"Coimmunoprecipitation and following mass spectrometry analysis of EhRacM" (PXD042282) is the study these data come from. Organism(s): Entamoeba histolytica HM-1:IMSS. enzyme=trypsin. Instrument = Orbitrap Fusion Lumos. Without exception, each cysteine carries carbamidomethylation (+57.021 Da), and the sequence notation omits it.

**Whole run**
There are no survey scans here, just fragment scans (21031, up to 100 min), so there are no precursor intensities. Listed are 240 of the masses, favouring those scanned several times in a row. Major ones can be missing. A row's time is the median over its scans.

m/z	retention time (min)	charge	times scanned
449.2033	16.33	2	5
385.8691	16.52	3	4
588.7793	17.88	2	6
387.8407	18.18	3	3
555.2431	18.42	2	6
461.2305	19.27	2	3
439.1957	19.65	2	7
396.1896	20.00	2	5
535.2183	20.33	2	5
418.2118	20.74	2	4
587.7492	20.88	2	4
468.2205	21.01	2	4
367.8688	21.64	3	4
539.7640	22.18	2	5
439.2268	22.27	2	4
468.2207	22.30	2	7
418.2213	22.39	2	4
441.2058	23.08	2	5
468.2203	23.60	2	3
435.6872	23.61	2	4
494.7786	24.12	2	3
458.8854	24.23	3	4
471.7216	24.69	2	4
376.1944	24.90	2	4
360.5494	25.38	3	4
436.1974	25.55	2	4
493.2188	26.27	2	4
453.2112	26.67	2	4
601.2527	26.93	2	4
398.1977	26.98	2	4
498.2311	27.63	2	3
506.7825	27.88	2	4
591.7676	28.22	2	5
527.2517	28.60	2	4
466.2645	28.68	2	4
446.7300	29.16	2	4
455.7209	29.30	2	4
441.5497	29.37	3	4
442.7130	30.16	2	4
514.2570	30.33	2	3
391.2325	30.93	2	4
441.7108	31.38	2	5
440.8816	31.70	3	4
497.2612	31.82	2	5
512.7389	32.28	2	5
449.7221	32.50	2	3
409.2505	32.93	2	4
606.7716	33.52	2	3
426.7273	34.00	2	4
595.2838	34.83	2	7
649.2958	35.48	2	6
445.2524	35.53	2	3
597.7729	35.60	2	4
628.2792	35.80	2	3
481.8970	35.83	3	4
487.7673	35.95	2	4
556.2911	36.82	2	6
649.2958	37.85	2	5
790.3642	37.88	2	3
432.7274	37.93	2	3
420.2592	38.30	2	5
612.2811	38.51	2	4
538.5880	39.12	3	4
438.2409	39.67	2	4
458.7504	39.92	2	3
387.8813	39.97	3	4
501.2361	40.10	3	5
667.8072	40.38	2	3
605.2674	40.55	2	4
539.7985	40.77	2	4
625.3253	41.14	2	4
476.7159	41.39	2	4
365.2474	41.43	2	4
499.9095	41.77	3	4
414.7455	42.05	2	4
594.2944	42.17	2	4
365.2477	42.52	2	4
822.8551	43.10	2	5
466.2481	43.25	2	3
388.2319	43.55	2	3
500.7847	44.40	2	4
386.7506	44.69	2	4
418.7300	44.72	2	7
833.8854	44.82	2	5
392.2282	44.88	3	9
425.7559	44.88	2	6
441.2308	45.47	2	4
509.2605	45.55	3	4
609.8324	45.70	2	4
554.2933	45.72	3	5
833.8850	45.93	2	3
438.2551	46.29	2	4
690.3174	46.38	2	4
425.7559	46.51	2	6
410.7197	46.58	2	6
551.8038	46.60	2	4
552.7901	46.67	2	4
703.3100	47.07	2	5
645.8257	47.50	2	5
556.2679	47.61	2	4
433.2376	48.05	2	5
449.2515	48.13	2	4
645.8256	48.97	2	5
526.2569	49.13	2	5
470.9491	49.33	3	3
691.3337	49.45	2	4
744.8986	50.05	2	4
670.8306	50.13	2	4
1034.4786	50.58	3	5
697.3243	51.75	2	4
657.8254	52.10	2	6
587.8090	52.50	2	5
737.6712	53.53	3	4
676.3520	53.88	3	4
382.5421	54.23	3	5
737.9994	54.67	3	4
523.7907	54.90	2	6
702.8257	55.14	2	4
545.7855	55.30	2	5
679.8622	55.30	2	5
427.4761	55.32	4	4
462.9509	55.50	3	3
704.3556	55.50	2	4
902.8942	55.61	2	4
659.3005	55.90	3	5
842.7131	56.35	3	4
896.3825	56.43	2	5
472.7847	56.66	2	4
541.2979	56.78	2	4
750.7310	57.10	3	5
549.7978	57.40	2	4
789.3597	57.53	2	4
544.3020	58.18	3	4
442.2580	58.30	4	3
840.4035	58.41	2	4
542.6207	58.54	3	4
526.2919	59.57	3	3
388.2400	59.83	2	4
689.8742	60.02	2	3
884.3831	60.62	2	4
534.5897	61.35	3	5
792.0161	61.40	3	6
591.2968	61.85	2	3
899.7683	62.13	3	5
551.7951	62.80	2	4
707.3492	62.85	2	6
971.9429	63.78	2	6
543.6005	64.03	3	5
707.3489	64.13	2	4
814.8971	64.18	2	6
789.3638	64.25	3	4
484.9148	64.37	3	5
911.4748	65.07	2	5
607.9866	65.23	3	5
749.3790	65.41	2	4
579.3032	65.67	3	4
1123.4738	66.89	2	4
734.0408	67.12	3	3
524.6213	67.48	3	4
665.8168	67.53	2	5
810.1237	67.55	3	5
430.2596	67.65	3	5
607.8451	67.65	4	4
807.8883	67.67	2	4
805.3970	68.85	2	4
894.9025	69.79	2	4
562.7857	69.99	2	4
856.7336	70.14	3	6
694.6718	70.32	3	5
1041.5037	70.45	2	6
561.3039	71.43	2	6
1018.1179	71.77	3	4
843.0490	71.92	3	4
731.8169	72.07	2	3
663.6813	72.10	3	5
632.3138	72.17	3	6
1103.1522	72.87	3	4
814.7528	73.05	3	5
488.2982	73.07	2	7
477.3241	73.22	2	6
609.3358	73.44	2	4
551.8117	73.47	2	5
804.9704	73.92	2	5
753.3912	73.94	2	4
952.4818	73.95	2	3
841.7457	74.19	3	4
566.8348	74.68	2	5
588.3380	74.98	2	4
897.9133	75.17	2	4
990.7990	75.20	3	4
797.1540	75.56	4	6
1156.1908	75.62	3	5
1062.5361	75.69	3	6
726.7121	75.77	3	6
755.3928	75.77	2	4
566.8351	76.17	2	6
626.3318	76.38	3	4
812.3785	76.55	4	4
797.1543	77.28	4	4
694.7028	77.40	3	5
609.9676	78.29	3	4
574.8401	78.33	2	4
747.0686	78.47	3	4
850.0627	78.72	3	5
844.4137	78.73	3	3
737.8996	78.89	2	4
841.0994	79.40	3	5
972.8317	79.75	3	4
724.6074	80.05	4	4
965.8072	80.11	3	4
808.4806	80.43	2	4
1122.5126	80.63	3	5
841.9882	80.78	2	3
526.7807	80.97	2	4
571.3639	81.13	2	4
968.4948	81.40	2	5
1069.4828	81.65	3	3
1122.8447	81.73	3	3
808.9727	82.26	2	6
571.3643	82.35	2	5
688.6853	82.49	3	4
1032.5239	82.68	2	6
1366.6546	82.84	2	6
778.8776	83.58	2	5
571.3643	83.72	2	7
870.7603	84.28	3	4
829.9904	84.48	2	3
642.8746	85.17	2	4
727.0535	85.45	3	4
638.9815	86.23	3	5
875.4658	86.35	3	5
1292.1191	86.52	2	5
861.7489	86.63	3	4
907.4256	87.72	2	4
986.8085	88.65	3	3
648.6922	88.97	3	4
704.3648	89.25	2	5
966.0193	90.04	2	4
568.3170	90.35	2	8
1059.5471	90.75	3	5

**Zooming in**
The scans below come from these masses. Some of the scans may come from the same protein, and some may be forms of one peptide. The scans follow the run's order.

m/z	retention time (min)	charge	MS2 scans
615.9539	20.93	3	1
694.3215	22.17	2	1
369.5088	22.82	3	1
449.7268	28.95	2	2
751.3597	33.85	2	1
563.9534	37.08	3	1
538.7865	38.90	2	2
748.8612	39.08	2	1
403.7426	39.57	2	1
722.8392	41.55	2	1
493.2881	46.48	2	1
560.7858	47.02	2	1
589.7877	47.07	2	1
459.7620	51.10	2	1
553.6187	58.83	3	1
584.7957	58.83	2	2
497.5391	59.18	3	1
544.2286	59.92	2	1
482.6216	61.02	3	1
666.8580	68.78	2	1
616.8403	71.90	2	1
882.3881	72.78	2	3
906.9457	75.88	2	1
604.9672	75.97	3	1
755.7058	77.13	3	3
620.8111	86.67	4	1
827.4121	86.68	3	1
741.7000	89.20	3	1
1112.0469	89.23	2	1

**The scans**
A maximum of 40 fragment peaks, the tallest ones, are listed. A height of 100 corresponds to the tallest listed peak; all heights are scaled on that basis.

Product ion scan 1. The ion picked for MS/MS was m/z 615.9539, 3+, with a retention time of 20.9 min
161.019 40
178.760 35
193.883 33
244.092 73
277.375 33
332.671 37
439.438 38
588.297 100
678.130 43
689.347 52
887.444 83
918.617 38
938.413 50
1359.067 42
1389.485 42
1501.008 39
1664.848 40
Hits: {"DQSKNEEQPTTPSEQK": "fairly high, 90%"}
Protein: small monomeric GTPase (EHI_013650, B1N5I9)
Peak identities: 588.297 is y5, 689.347 is y6, 887.444 is y8, 244.092 is b2

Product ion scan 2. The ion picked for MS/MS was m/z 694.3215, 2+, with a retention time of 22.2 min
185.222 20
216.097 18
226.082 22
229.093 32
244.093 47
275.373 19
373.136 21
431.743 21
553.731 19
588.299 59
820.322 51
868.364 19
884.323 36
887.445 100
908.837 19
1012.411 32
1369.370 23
Hits: {"NEEQPTTPSEQK": "fairly high, 90%"}
Protein: small monomeric GTPase (EHI_013650, B1N5I9)
Peak identities: 588.299 is y5, 887.445 is y8, 244.093 is b2, 373.136 is b3, 226.082 is b2-H2O, 216.097 is a2

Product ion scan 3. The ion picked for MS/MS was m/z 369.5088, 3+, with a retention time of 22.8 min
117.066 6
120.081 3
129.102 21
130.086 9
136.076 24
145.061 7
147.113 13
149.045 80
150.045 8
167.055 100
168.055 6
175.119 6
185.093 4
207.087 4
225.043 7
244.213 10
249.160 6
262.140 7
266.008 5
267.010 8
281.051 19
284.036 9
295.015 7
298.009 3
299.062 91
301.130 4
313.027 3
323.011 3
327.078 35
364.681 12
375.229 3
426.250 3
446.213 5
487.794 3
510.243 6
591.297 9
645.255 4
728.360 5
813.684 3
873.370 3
Hits: {"SGAYHSELDK": "high, 99%"}
Protein: Actin-related protein 2/3 complex subunit 3 (EHI_174910, O15604)
Peak identities: 147.113 is y1, 262.140 is y2, 591.297 is y5, 728.360 is y6, 364.681 is y6++, 446.213 is y7++, 510.243 is y9++, 145.061 is b2, 129.102 is y1-H2O, 130.086 is y1-NH3, 117.066 is a2, 136.076 is immonium Y

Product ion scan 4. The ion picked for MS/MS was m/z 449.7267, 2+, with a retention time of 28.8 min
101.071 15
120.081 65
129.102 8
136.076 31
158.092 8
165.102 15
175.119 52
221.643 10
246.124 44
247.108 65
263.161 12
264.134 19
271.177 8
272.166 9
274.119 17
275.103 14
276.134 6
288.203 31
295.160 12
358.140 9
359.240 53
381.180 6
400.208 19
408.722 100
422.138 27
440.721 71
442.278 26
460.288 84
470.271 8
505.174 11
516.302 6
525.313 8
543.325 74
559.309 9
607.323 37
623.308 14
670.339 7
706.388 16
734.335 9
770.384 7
Hits: {"QYM[+15.9949]TAIR": "high, 99%"}
Protein: Actin-related protein 2/3 complex subunit 3 (EHI_174910, O15604)
Peak identities: 175.119 is y1, 288.203 is y2, 359.240 is y3, 460.288 is y4, 607.323 is y5, 770.384 is y6, 158.092 is y1-NH3, 271.177 is y2-NH3, 442.278 is y4-H2O, 221.643 is y4-H2O++, 543.325 is y5-CH4SO, 295.160 is y5-H2O++, 706.388 is y6-CH4SO, 274.119 is b2-H2O, 275.103 is b2-NH3, 422.138 is b3-NH3, 101.071 is a1, 264.134 is a2, 440.721 is precursor-H2O++, 136.076 is immonium Y

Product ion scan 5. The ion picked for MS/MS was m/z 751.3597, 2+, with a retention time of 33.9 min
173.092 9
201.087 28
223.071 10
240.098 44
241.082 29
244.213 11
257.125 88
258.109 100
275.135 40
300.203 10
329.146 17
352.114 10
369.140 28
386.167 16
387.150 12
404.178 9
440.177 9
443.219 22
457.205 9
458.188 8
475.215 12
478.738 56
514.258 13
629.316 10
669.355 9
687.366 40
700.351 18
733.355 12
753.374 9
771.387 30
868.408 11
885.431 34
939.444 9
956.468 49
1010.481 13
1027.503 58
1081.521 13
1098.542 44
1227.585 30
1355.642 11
Hits: {"KLEEEAANAAAEQQ": "high, 99%"}
Protein: 20 kDa antigen (EHI_057670, C4M6Z9)
Peak identities: 275.135 is y2, 404.178 is y3, 475.215 is y4, 629.316 is b5, 700.351 is b6, 771.387 is b7, 885.431 is b8, 443.219 is b8++, 956.468 is b9, 478.738 is b9++, 1027.503 is b10, 514.258 is b10++, 1098.542 is b11, 1227.585 is b12, 1355.642 is b13, 257.125 is y2-H2O, 258.109 is y2-NH3, 386.167 is y3-H2O, 387.150 is y3-NH3, 457.205 is y4-H2O, 458.188 is y4-NH3, 753.374 is b7-H2O, 868.408 is b8-NH3, 939.444 is b9-NH3, 1010.481 is b10-NH3, 1081.521 is b11-NH3, 173.092 is internal-EA-CO, 201.087 is internal-EA, 329.146 is internal-AEQ

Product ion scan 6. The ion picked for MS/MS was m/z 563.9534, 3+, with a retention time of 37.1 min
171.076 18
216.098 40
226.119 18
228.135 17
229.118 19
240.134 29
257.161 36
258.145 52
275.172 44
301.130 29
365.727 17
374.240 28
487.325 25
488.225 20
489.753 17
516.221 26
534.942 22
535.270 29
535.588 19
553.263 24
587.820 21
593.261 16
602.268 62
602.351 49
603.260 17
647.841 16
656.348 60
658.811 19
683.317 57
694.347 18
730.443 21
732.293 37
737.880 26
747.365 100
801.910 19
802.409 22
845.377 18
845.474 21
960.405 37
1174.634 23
Against scan 3, the neutral mass is about 583.33 Da heavier. Shifted by that mass, divided by the ion's charge: that scan's y1 to 730.443 (y6 here), y2 to 845.474 (y7 here), y5 to 1174.634 (y10 here), y6++ to 656.348 (y11++ here), y7++ to 737.880 (y12++ here).
Hits: {"SGAYHSELDKDIVQK": "high, 99%"}
Protein: Actin-related protein 2/3 complex subunit 3 (EHI_174910, O15604)
Peak identities: 275.172 is y2, 374.240 is y3, 487.325 is y4, 602.351 is y5, 730.443 is y6, 365.727 is y6++, 845.474 is y7, 1174.634 is y10, 587.820 is y10++, 656.348 is y11++, 737.880 is y12++, 801.910 is y14++, 534.942 is y14+++, 216.098 is b3, 516.221 is b5, 732.293 is b7, 845.377 is b8, 960.405 is b9, 602.268 is b11++, 658.811 is b12++, 257.161 is y2-H2O, 258.145 is y2-NH3, 647.841 is y11-NH3++, 593.261 is b11-H2O++, 488.225 is a5, 228.135 is internal-VQ, 229.118 is internal-LD, 301.130 is internal-YH, 802.409 is y14++ iso1

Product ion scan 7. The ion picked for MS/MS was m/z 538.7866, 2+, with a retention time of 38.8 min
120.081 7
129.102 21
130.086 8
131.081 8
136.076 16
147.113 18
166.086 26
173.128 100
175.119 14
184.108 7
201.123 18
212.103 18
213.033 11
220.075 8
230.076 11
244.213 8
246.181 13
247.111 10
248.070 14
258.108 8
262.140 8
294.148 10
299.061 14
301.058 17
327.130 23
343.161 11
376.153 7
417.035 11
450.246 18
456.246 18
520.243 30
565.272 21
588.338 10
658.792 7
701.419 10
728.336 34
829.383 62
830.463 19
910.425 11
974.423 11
Hits: {"VM[+15.9949]EIVQDVK": "fairly high, 90%"}
Protein: Zinc transporter, putative (EHI_069990, C4MA64)
Peak identities: 147.113 is y1, 246.181 is y2, 588.338 is y5, 701.419 is y6, 830.463 is y7, 247.111 is b2, 376.153 is b3, 129.102 is y1-H2O, 130.086 is y1-NH3

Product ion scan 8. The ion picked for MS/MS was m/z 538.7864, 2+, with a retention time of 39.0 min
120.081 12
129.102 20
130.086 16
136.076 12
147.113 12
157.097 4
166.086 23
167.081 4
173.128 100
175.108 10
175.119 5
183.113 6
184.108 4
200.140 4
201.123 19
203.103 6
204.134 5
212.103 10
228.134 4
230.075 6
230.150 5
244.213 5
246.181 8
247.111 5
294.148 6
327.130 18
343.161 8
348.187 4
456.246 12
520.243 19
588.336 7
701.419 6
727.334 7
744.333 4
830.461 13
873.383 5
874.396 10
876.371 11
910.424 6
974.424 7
The same precursor as scan 7 and at about the same time. Shared peaks include that scan's b2, y1, y2, y5, y6 and y7.
Hits: {"VM[+15.9949]EIVQDVK": "fairly high, 90%"}
Protein: Zinc transporter, putative (EHI_069990, C4MA64)
Peak identities: 147.113 is y1, 246.181 is y2, 588.336 is y5, 701.419 is y6, 830.461 is y7, 247.111 is b2, 129.102 is y1-H2O, 130.086 is y1-NH3, 183.113 is b2-CH4SO

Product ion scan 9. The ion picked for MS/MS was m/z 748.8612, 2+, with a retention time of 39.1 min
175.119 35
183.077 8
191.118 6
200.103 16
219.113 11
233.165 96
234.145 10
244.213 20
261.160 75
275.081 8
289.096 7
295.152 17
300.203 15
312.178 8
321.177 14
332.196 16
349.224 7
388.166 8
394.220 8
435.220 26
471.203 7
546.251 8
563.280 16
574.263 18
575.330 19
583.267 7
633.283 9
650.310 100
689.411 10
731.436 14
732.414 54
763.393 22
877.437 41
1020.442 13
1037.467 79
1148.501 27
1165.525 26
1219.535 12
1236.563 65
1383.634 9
Hits: {"IFAQCNISQNSSK": "high, 99%"}
Protein: Translation initiation factor 2 beta subunit, putative (EHI_153480, C4LSD9)
Peak identities: 234.145 is y2, 321.177 is y3, 435.220 is y4, 563.280 is y5, 650.310 is y6, 763.393 is y7, 877.437 is y8, 1037.467 is y9, 1165.525 is y10, 583.267 is y10++, 1236.563 is y11, 1383.634 is y12, 261.160 is b2, 332.196 is b3, 546.251 is y5-NH3, 633.283 is y6-NH3, 1020.442 is y9-NH3, 1148.501 is y10-NH3, 574.263 is y10-H2O++, 1219.535 is y11-NH3, 233.165 is a2, 191.118 is internal-FA-CO, 200.103 is internal-AQ, 219.113 is internal-FA, 275.081 is internal-CN, 289.096 is internal-QC, 388.166 is internal-CNI

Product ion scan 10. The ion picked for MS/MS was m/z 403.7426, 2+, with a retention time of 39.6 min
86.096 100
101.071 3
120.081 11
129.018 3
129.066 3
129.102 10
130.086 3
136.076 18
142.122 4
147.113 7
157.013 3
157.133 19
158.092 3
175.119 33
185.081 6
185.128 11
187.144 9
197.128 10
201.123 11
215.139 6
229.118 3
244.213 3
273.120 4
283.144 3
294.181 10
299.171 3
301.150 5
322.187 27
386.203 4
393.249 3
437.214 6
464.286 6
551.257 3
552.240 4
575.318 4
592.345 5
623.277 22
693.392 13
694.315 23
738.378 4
Hits: {"LTQAVFK": "high, 99%"}
Protein: Actin-related protein 2/3 complex subunit 3 (EHI_174910, O15604)
Peak identities: 147.113 is y1, 294.181 is y2, 393.249 is y3, 464.286 is y4, 592.345 is y5, 693.392 is y6, 215.139 is b2, 129.102 is y1-H2O, 130.086 is y1-NH3, 575.318 is y5-NH3, 197.128 is b2-H2O, 187.144 is a2, 299.171 is internal-QAV, 301.150 is internal-TQA, 86.096 is immonium L/I, 101.071 is immonium Q, 120.081 is immonium F

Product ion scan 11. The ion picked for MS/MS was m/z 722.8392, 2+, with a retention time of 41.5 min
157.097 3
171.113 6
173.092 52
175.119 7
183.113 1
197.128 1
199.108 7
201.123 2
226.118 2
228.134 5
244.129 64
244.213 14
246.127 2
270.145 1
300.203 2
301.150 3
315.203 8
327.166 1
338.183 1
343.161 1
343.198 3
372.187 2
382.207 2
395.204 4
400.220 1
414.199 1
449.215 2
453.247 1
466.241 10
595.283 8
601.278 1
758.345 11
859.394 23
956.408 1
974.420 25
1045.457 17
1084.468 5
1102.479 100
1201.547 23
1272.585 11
Hits: {"TAAVGADTYEAGYR": "high, 99%"}
Protein: 20 kDa antigen (EHI_057670, C4M6Z9)
Peak identities: 175.119 is y1, 338.183 is y2, 395.204 is y3, 466.241 is y4, 595.283 is y5, 758.345 is y6, 859.394 is y7, 974.420 is y8, 1045.457 is y9, 1102.479 is y10, 1201.547 is y11, 601.278 is y11++, 1272.585 is y12, 173.092 is b2, 244.129 is b3, 343.198 is b4, 400.220 is b5, 449.215 is y4-NH3, 956.408 is y8-H2O, 1084.468 is y10-H2O, 226.118 is b3-H2O, 382.207 is b5-H2O, 453.247 is b6-H2O, 315.203 is a4, 157.097 is internal-VG, 171.113 is internal-AV, 228.134 is internal-AVG, 343.161 is internal-VGAD

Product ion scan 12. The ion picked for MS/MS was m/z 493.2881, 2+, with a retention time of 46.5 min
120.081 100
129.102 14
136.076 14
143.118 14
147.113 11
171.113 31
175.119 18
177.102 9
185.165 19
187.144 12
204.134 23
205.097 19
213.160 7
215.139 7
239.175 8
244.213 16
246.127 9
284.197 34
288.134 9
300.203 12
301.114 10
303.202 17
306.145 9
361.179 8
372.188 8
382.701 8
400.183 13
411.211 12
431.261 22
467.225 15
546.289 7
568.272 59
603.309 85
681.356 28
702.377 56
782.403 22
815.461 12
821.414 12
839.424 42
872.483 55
Hits: {"IGLVGDGAVGK": "high, 99%"}
Protein: small monomeric GTPase (EHI_013650, B1N5I9)
Peak identities: 147.113 is y1, 204.134 is y2, 303.202 is y3, 431.261 is y5, 546.289 is y6, 603.309 is y7, 702.377 is y8, 815.461 is y9, 872.483 is y10, 171.113 is b2, 284.197 is b3, 129.102 is y1-H2O, 143.118 is a2, 185.165 is internal-LV-CO, 213.160 is internal-LV, 301.114 is internal-GDGA
Probable co-eluting peptide: FGTLTYER/2 at m/z 493.75, with 175.119 is y1, 205.097 is b2, 306.145 is b3, 467.225 is y3, 568.272 is y4, 681.356 is y5, 782.403 is y6, 839.424 is y7

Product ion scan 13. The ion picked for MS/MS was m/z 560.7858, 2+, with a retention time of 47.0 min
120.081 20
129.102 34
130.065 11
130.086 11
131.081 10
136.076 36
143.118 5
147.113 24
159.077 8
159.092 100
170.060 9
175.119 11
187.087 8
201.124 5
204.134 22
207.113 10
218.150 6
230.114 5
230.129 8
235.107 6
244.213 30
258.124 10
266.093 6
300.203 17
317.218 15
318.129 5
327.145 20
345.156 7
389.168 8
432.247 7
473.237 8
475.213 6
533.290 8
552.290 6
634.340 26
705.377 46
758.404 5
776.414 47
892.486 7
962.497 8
Hits: {"GTWAATTDIGK": "high, 99%"}
Protein: 20 kDa antigen (EHI_057670, C4M6Z9)
Peak identities: 147.113 is y1, 204.134 is y2, 317.218 is y3, 432.247 is y4, 533.290 is y5, 634.340 is y6, 705.377 is y7, 776.414 is y8, 962.497 is y9, 159.077 is b2, 345.156 is b3, 129.102 is y1-H2O, 130.086 is y1-NH3, 758.404 is y8-H2O, 473.237 is y9-NH3++, 327.145 is b3-H2O, 131.081 is a2, 230.129 is internal-WA-CO, 258.124 is internal-WA, 318.129 is internal-TTD, 389.168 is internal-ATTD, 159.092 is immonium W

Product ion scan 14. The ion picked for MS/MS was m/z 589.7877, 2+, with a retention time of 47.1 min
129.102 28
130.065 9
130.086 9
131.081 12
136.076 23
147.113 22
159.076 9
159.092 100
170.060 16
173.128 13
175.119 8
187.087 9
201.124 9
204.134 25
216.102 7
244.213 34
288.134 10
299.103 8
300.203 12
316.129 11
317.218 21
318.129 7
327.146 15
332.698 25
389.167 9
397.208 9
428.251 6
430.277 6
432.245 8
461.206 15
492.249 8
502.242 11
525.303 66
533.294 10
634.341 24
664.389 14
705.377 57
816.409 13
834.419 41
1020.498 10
Hits: {"GTWEATTDIGK": "high, 99%"}
Protein: 20 kDa antigen (EHI_057670, C4M6Z9)
Peak identities: 147.113 is y1, 204.134 is y2, 317.218 is y3, 432.245 is y4, 533.294 is y5, 634.341 is y6, 705.377 is y7, 834.419 is y8, 1020.498 is y9, 159.076 is b2, 129.102 is y1-H2O, 130.086 is y1-NH3, 816.409 is y8-H2O, 502.242 is y9-NH3++, 327.146 is b3-H2O, 131.081 is a2, 288.134 is internal-TW, 316.129 is internal-WE, 318.129 is internal-TTD, 389.167 is internal-ATTD, 159.092 is immonium W

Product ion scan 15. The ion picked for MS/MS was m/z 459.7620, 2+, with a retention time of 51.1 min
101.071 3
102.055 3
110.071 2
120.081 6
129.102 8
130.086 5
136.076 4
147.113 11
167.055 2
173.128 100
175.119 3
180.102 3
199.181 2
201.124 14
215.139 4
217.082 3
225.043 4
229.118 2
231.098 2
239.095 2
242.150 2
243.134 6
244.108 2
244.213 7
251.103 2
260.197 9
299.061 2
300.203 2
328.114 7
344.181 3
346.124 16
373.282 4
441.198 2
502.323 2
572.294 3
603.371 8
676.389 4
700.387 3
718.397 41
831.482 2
Hits: {"SLDTELIK": "high, 99%"}
Protein: Translation initiation factor 2 beta subunit, putative (EHI_153480, C4LSD9)
Peak identities: 147.113 is y1, 260.197 is y2, 373.282 is y3, 502.323 is y4, 603.371 is y5, 718.397 is y6, 831.482 is y7, 201.124 is b2, 129.102 is y1-H2O, 130.086 is y1-NH3, 700.387 is y6-H2O, 173.128 is a2, 215.139 is internal-EL-CO, 217.082 is internal-DT, 229.118 is internal-LD, 231.098 is internal-TE, 243.134 is internal-EL, 328.114 is internal-DTE-H2O, 344.181 is internal-TEL, 346.124 is internal-DTE, 102.055 is immonium E

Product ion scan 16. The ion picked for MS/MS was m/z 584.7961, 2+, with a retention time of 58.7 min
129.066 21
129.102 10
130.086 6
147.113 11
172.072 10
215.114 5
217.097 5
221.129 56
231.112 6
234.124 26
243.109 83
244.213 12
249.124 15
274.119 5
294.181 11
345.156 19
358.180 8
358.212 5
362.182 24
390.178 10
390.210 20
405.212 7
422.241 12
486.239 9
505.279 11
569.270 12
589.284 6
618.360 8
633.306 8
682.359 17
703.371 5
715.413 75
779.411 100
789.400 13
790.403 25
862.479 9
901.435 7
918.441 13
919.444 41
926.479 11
Hits: {"AGNFPLM[+15.9949]QFK": "high, 99%"}
Protein: Actin-related protein 2/3 complex subunit 3 (EHI_174910, O15604)
Peak identities: 147.113 is y1, 294.181 is y2, 422.241 is y3, 569.270 is y4, 682.359 is y5, 779.411 is y6, 390.210 is y6++, 926.479 is y7, 129.066 is b2, 243.109 is b3, 390.178 is b4, 129.102 is y1-H2O, 130.086 is y1-NH3, 405.212 is y3-NH3, 505.279 is y4-CH4SO, 618.360 is y5-CH4SO, 715.413 is y6-CH4SO, 358.212 is y6-CH4SO++, 862.479 is y7-CH4SO, 215.114 is a3, 362.182 is a4, 172.072 is internal-GN, 358.180 is internal-PLM[+15.9949], 486.239 is internal-PLM[+15.9949]Q, 633.306 is internal-PLM[+15.9949]QF

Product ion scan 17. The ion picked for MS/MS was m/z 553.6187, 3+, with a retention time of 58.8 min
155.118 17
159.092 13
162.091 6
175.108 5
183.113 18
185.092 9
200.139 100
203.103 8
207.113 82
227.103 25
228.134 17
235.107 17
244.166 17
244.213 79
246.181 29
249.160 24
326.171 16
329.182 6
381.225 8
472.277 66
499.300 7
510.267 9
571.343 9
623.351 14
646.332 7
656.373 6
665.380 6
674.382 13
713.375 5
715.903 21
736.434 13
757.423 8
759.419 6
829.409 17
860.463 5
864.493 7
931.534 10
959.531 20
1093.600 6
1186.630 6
Hits: {"SFTTETQQLLEHPK": "high, 99%"}
Protein: Zinc transporter, putative (EHI_069990, C4MA64)
Peak identities: 244.166 is y2, 381.225 is y3, 510.267 is y4, 623.351 is y5, 736.434 is y6, 864.493 is y7, 1093.600 is y9, 235.107 is b2, 207.113 is a2

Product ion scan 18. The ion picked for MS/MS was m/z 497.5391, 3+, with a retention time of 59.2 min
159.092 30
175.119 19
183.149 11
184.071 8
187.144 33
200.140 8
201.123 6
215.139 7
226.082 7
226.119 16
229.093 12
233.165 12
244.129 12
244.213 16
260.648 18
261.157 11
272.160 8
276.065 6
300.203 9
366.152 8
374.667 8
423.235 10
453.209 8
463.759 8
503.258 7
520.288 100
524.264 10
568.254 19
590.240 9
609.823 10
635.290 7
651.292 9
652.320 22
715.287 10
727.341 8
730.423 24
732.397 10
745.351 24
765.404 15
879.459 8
Hits: {"CDKWWM[+15.9949]CFNK": "high, 99%"}
Protein: Actin-related protein 2/3 complex subunit 3 (EHI_174910, O15604)
Peak identities: 261.157 is y2, 568.254 is y4, 715.287 is y5, 276.065 is b2, 590.240 is b4, 244.129 is y2-NH3, 651.292 is y5-CH4SO, 159.092 is immonium W

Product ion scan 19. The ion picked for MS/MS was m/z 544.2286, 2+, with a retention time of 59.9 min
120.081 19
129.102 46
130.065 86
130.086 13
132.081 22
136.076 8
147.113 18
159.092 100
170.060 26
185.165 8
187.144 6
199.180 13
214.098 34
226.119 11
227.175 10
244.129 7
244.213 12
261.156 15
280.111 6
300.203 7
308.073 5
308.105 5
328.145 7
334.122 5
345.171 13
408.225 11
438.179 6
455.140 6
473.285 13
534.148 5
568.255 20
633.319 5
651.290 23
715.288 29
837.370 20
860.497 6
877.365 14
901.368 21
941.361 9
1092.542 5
Against scan 18, the neutral mass is about 403.15 Da lighter. Shared peaks include that scan's y2, y4 and y5.
Hits: {"WWM[+15.9949]CFNK": "high, 99%"}
Protein: Actin-related protein 2/3 complex subunit 3 (EHI_174910, O15604)
Peak identities: 147.113 is y1, 261.156 is y2, 408.225 is y3, 568.255 is y4, 715.288 is y5, 901.368 is y6, 129.102 is y1-H2O, 130.086 is y1-NH3, 244.129 is y2-NH3, 651.290 is y5-CH4SO, 837.370 is y6-CH4SO, 345.171 is a2, 455.140 is internal-M[+15.9949]CF, 120.081 is immonium F, 159.092 is immonium W

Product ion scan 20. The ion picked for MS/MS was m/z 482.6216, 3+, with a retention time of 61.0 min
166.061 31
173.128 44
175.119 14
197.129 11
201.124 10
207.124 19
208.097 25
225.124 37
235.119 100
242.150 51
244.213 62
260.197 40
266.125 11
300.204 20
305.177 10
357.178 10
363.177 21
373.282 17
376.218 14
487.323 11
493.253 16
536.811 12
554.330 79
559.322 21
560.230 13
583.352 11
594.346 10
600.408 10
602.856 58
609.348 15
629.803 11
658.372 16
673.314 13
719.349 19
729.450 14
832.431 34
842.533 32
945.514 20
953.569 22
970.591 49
Hits: {"LQPHQLENILIK": "high, 99%"}
Protein: Translation initiation factor 2 beta subunit, putative (EHI_153480, C4LSD9)
Peak identities: 260.197 is y2, 373.282 is y3, 600.408 is y5, 729.450 is y6, 842.533 is y7, 970.591 is y8, 554.330 is y9++, 602.856 is y10++, 242.150 is b2, 953.569 is y8-NH3, 594.346 is y10-NH3++, 658.372 is y11-NH3++, 225.124 is b2-NH3, 207.124 is internal-PH-CO, 235.119 is internal-PH, 266.125 is internal-HQ, 357.178 is internal-LEN, 363.177 is internal-QPH, 719.349 is internal-PHQLEN

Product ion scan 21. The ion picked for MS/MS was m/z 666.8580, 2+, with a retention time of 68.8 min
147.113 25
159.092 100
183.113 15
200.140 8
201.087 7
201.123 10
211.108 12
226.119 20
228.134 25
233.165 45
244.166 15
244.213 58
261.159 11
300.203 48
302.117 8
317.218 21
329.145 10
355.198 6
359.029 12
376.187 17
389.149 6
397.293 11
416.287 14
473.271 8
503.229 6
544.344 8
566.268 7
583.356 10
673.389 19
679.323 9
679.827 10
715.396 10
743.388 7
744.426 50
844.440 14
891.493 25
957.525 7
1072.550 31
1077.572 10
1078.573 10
Hits: {"FIDIEEITQPK": "high, 99%"}
Protein: Zinc transporter, putative (EHI_069990, C4MA64)
Peak identities: 147.113 is y1, 244.166 is y2, 473.271 is y4, 715.396 is y6, 844.440 is y7, 957.525 is y8, 1072.550 is y9, 261.159 is b2, 376.187 is b3, 355.198 is y3-NH3, 233.165 is a2

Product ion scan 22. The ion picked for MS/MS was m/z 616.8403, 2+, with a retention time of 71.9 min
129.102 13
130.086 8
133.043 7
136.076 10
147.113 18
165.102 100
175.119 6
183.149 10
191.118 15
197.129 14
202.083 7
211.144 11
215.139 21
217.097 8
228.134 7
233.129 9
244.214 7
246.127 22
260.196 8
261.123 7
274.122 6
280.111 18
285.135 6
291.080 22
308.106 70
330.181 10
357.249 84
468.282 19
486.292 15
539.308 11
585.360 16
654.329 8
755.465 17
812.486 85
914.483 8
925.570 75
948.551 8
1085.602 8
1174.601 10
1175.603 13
Hits: {"FCLGGIVEPLK": "high, 99%"}
Protein: Actin-related protein 2/3 complex subunit 3 (EHI_174910, O15604)
Peak identities: 147.113 is y1, 260.196 is y2, 357.249 is y3, 486.292 is y4, 585.360 is y5, 755.465 is y7, 812.486 is y8, 925.570 is y9, 1085.602 is y10, 308.106 is b2, 129.102 is y1-H2O, 130.086 is y1-NH3, 468.282 is y4-H2O, 280.111 is a2, 183.149 is internal-PL-CO, 211.144 is internal-PL, 228.134 is internal-LGG, 246.127 is internal-CL-CO, 274.122 is internal-CL, 133.043 is immonium C(cam)
Probable co-eluting peptide: EIDSNIPYFIDHINR/3 at m/z 615.98, with 175.119 is y1, 539.308 is y4, 654.329 is y5, 914.483 is y7, 1174.601 is y9

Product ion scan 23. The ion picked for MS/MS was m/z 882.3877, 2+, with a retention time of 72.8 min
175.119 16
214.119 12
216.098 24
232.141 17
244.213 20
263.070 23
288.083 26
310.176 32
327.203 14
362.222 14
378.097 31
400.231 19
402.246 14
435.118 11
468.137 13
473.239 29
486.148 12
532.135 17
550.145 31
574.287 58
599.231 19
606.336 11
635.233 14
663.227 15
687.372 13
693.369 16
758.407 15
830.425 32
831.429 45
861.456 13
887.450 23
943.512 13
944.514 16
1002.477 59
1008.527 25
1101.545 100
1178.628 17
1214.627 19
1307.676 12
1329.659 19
Hits: {"GDDM[+15.9949]DIVDEAITYYK": "high, 99%"}
Protein: Actin-related protein 2/3 complex subunit 3 (EHI_174910, O15604)
Peak identities: 310.176 is y2, 473.239 is y3, 574.287 is y4, 687.372 is y5, 758.407 is y6, 887.450 is y7, 1002.477 is y8, 1101.545 is y9, 1214.627 is y10, 1329.659 is y11, 288.083 is b3, 435.118 is b4, 550.145 is b5, 663.227 is b6, 486.148 is b5-CH4SO, 532.135 is b5-H2O, 599.231 is b6-CH4SO, 635.233 is a6, 263.070 is internal-DM[+15.9949], 378.097 is internal-DDM[+15.9949]
Probable co-eluting peptide: TNIQEGIFGSAFVPQR/2 at m/z 882.46, with 175.119 is y1, 216.098 is b2, 400.231 is y3, 861.456 is y8, 1008.527 is y9, 1178.628 is y11, 1307.676 is y12

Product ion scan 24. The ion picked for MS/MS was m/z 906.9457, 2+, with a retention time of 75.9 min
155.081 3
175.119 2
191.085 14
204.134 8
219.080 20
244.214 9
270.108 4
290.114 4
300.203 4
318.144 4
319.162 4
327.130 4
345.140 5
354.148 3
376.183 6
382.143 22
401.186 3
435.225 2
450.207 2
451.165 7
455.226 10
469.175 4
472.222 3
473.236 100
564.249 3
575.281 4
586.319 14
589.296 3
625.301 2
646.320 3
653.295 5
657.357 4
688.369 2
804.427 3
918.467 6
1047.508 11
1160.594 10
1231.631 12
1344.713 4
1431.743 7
Hits: {"M[+15.9949]AYSLAIENFALPGDGK": "high, 99%"}
Protein: Actin-related protein 2/3 complex subunit 3 (EHI_174910, O15604)
Peak identities: 204.134 is y2, 319.162 is y3, 376.183 is y4, 473.236 is y5, 586.319 is y6, 657.357 is y7, 804.427 is y8, 918.467 is y9, 1047.508 is y10, 1160.594 is y11, 1231.631 is y12, 1344.713 is y13, 1431.743 is y14, 219.080 is b2, 382.143 is b3, 469.175 is b4, 653.295 is b6, 455.226 is y5-H2O, 155.081 is b2-CH4SO, 318.144 is b3-CH4SO, 451.165 is b4-H2O, 564.249 is b5-H2O, 589.296 is b6-CH4SO, 191.085 is a2, 354.148 is a3, 625.301 is a6, 270.108 is internal-PGD, 327.130 is internal-PGDG, 435.225 is internal-AYSL

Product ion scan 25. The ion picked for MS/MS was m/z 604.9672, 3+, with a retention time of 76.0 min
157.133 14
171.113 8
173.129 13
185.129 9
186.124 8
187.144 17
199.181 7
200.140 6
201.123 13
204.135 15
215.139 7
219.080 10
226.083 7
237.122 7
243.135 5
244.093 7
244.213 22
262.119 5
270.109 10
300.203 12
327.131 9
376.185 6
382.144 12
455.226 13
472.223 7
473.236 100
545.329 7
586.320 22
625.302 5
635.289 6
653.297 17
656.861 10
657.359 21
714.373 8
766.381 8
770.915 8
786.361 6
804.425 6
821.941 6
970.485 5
Same neutral mass as scan 24, in a different charge state and at about the same time. Recurring here: scan 24's b3, b6, y2, y4, y5, y6, y7 and y8.
Hits: {"M[+15.9949]AYSLAIENFALPGDGK": "high, 99%"}
Protein: Actin-related protein 2/3 complex subunit 3 (EHI_174910, O15604)
Peak identities: 204.135 is y2, 376.185 is y4, 473.236 is y5, 237.122 is y5++, 586.320 is y6, 657.359 is y7, 804.425 is y8, 219.080 is b2, 382.144 is b3, 653.297 is b6, 766.381 is b7, 186.124 is y2-H2O, 455.226 is y5-H2O, 635.289 is b6-H2O, 625.302 is a6, 157.133 is internal-LA-CO, 173.129 is internal-SL-CO, 185.129 is internal-LA, 201.123 is internal-SL, 215.139 is internal-IE-CO, 226.083 is internal-EN-H2O, 243.135 is internal-IE, 244.093 is internal-EN, 262.119 is internal-NF, 270.109 is internal-PGD, 327.131 is internal-PGDG

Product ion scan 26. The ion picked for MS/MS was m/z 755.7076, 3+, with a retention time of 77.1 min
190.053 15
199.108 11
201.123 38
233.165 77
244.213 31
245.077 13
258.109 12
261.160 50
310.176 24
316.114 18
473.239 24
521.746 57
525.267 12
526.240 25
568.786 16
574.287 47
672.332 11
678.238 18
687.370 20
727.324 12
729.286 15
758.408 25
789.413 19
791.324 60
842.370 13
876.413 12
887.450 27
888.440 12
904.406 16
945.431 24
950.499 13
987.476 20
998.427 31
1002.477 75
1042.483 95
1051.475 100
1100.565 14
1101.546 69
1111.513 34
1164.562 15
Against scan 23, the neutral mass is about 501.34 Da heavier. The peaks in common include scan 23's y2, y3, y4, y5, y6, y7, y8 and y9. Moved by the same mass: scan 23's b3 to 789.413 (b7 here), b5 to 1051.475 (b9 here), b6 to 1164.562 (b10 here).
Hits: {"FLLKGDDM[+15.9949]DIVDEAITYYK": "high, 99%"}
Protein: Actin-related protein 2/3 complex subunit 3 (EHI_174910, O15604)
Peak identities: 310.176 is y2, 473.239 is y3, 574.287 is y4, 687.370 is y5, 758.408 is y6, 887.450 is y7, 1002.477 is y8, 1101.546 is y9, 261.160 is b2, 789.413 is b7, 1051.475 is b9, 526.240 is b9++, 1164.562 is b10, 987.476 is b9-CH4SO, 1100.565 is b10-CH4SO, 233.165 is a2, 245.077 is internal-DE, 316.114 is internal-DEA

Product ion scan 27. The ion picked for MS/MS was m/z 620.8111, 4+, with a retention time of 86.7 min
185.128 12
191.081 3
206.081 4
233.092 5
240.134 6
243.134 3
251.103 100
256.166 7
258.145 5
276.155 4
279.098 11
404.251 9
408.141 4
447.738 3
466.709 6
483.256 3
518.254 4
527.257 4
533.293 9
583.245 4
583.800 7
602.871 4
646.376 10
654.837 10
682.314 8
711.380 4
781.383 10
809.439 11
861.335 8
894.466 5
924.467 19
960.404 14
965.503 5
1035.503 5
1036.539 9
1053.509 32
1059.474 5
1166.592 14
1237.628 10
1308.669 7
Hits: {"DYETTHNVVLAAIEDYLEKEK": "high, 99%"}
Protein: small monomeric GTPase (EHI_013650, B1N5I9)
Peak identities: 276.155 is y2, 404.251 is y3, 533.293 is y4, 646.376 is y5, 809.439 is y6, 924.467 is y7, 1053.509 is y8, 527.257 is y8++, 1166.592 is y9, 583.800 is y9++, 1237.628 is y10, 1308.669 is y11, 654.837 is y11++, 711.380 is y12++, 279.098 is b2, 408.141 is b3, 861.335 is b7, 960.404 is b8, 1059.474 is b9, 258.145 is y2-H2O, 1035.503 is y8-H2O, 518.254 is y8-H2O++, 251.103 is a2, 185.128 is internal-LA, 243.134 is internal-IE, 256.166 is internal-LAA

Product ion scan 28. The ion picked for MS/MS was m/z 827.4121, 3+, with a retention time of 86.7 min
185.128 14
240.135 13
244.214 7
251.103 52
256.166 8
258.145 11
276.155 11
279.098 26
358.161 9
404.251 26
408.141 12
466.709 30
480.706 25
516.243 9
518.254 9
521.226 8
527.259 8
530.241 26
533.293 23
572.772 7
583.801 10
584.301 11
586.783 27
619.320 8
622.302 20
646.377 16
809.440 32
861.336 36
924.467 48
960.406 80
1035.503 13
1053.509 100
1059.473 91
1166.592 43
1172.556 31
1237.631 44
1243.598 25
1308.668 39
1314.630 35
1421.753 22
Same neutral mass as scan 27, at another charge and at about the same time. Recurring here: that scan's y6, y7, y8, y8++, y9, y9++, y10 and y11.
Hits: {"DYETTHNVVLAAIEDYLEKEK": "high, 99%"}
Protein: small monomeric GTPase (EHI_013650, B1N5I9)
Peak identities: 276.155 is y2, 404.251 is y3, 533.293 is y4, 646.377 is y5, 809.440 is y6, 924.467 is y7, 1053.509 is y8, 527.259 is y8++, 1166.592 is y9, 583.801 is y9++, 1237.631 is y10, 619.320 is y10++, 1308.668 is y11, 1421.753 is y12, 279.098 is b2, 408.141 is b3, 861.336 is b7, 960.406 is b8, 480.706 is b8++, 1059.473 is b9, 530.241 is b9++, 1172.556 is b10, 586.783 is b10++, 1243.598 is b11, 622.302 is b11++, 1314.630 is b12, 258.145 is y2-H2O, 1035.503 is y8-H2O, 518.254 is y8-H2O++, 251.103 is a2, 185.128 is internal-LA, 256.166 is internal-LAA, 358.161 is internal-IED, 521.226 is internal-IEDY, 584.301 is y9++ iso1

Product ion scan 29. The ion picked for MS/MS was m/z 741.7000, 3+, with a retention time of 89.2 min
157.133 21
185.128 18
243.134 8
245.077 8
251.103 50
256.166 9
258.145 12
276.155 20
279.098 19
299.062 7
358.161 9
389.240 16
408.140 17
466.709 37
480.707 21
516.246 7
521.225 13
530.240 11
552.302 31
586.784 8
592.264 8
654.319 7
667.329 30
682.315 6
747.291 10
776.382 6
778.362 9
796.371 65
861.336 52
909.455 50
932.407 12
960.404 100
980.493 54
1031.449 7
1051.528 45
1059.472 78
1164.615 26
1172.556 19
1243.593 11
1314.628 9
Compared with scan 28, the neutral mass is about 257.14 Da lighter. Shared peaks include scan 28's b8++, b9, b9++, b10, b10++, b11, b12 and y2. Shifted by that mass: scan 28's y5 to 389.240 (y3 here), y6 to 552.302 (y4 here), y7 to 667.329 (y5 here), y8 to 796.371 (y6 here), y9 to 909.455 (y7 here).
Hits: {"DYETTHNVVLAAIEDYLEK": "high, 99%"}
Protein: small monomeric GTPase (EHI_013650, B1N5I9)
Peak identities: 276.155 is y2, 389.240 is y3, 552.302 is y4, 667.329 is y5, 796.371 is y6, 909.455 is y7, 980.493 is y8, 1051.528 is y9, 1164.615 is y10, 279.098 is b2, 408.140 is b3, 747.291 is b6, 861.336 is b7, 960.404 is b8, 480.707 is b8++, 1059.472 is b9, 530.240 is b9++, 1172.556 is b10, 586.784 is b10++, 1243.593 is b11, 1314.628 is b12, 258.145 is y2-H2O, 778.362 is y6-H2O, 251.103 is a2, 932.407 is a8, 157.133 is internal-LA-CO, 185.128 is internal-LA, 243.134 is internal-IE, 245.077 is internal-ED, 256.166 is internal-LAA, 358.161 is internal-IED, 521.225 is internal-IEDY

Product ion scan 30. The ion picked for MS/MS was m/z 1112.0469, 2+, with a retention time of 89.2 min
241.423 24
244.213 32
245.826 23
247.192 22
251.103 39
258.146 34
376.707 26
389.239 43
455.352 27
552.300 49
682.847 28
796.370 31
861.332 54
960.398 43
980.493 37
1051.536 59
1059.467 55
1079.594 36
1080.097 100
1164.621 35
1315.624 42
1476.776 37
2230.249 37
Same neutral mass as scan 29, in a different charge state and at about the same time. Shared peaks include that scan's b8, b9, y3, y4, y6, y8, y9 and y10.
Hits: {"DYETTHNVVLAAIEDYLEK": "high, 99%"}
Protein: small monomeric GTPase (EHI_013650, B1N5I9)
Peak identities: 389.239 is y3, 552.300 is y4, 796.370 is y6, 980.493 is y8, 1051.536 is y9, 1164.621 is y10, 1476.776 is y13, 861.332 is b7, 960.398 is b8, 1059.467 is b9, 258.146 is y2-H2O, 251.103 is a2

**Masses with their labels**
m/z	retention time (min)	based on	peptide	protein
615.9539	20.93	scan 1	DQSKNEEQPTTPSEQK	small monomeric GTPase (B1N5I9)
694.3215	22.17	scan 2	NEEQPTTPSEQK	small monomeric GTPase (B1N5I9)
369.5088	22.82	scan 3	SGAYHSELDK	EHI_174910
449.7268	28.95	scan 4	QYM[+15.9949]TAIR	EHI_174910
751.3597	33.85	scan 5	KLEEEAANAAAEQQ	20 kDa antigen (C4M6Z9)
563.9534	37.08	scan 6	SGAYHSELDKDIVQK	EHI_174910
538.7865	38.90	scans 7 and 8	VM[+15.9949]EIVQDVK	Zinc transporter, putative (C4MA64)
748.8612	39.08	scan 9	IFAQCNISQNSSK	Translation initiation factor 2 beta subunit, putative (C4LSD9)
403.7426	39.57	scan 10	LTQAVFK	EHI_174910
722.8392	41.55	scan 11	TAAVGADTYEAGYR	20 kDa antigen (C4M6Z9)
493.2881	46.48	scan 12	IGLVGDGAVGK	small monomeric GTPase (B1N5I9)
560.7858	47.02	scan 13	GTWAATTDIGK	20 kDa antigen (C4M6Z9)
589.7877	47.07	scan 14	GTWEATTDIGK	20 kDa antigen (C4M6Z9)
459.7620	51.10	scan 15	SLDTELIK	Translation initiation factor 2 beta subunit, putative (C4LSD9)
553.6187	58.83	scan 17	SFTTETQQLLEHPK	Zinc transporter, putative (C4MA64)
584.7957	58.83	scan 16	AGNFPLM[+15.9949]QFK	EHI_174910
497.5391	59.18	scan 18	CDKWWM[+15.9949]CFNK	EHI_174910
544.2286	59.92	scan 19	WWM[+15.9949]CFNK	EHI_174910
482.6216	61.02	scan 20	LQPHQLENILIK	Translation initiation factor 2 beta subunit, putative (C4LSD9)
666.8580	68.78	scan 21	FIDIEEITQPK	Zinc transporter, putative (C4MA64)
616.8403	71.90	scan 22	FCLGGIVEPLK	EHI_174910
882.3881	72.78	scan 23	GDDM[+15.9949]DIVDEAITYYK	EHI_174910
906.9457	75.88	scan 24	M[+15.9949]AYSLAIENFALPGDGK	EHI_174910
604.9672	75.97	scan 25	M[+15.9949]AYSLAIENFALPGDGK	EHI_174910
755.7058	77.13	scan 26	FLLKGDDM[+15.9949]DIVDEAITYYK	EHI_174910
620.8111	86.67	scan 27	DYETTHNVVLAAIEDYLEKEK	small monomeric GTPase (B1N5I9)
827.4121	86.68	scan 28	DYETTHNVVLAAIEDYLEKEK	small monomeric GTPase (B1N5I9)
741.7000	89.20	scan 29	DYETTHNVVLAAIEDYLEK	small monomeric GTPase (B1N5I9)
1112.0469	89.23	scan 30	DYETTHNVVLAAIEDYLEK	small monomeric GTPase (B1N5I9)

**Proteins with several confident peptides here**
- Scans 1, 2, 12, 27, 28, 29 and 30: 5 peptides of small monomeric GTPase (EHI_013650, B1N5I9). These scans cover residues 11-21, 159-179 and 224-239 of its 239 residues.
- Scans 3, 4, 6, 10, 16, 18, 19, 22, 23, 24, 25 and 26: 11 peptides of Actin-related protein 2/3 complex subunit 3 (EHI_174910, O15604). These scans cover residues 15-39, 48-66, 110-137, 146-152, 159-165 and 171-180 of its 188 residues.
- Scans 5, 11, 13 and 14: 4 peptides of 20 kDa antigen (EHI_057670, C4M6Z9). These scans cover residues 51-75, 125-135 and 197-210 of its 210 residues.
- Scans 7, 8, 17 and 21: 3 peptides of Zinc transporter, putative (EHI_069990, C4MA64). These scans cover residues 36-49, 154-164 and 373-381 of its 439 residues.
- Scans 9, 15 and 20: 3 peptides of Translation initiation factor 2 beta subunit, putative (EHI_153480, C4LSD9). These scans cover residues 70-82, 145-156 and 169-176 of its 201 residues.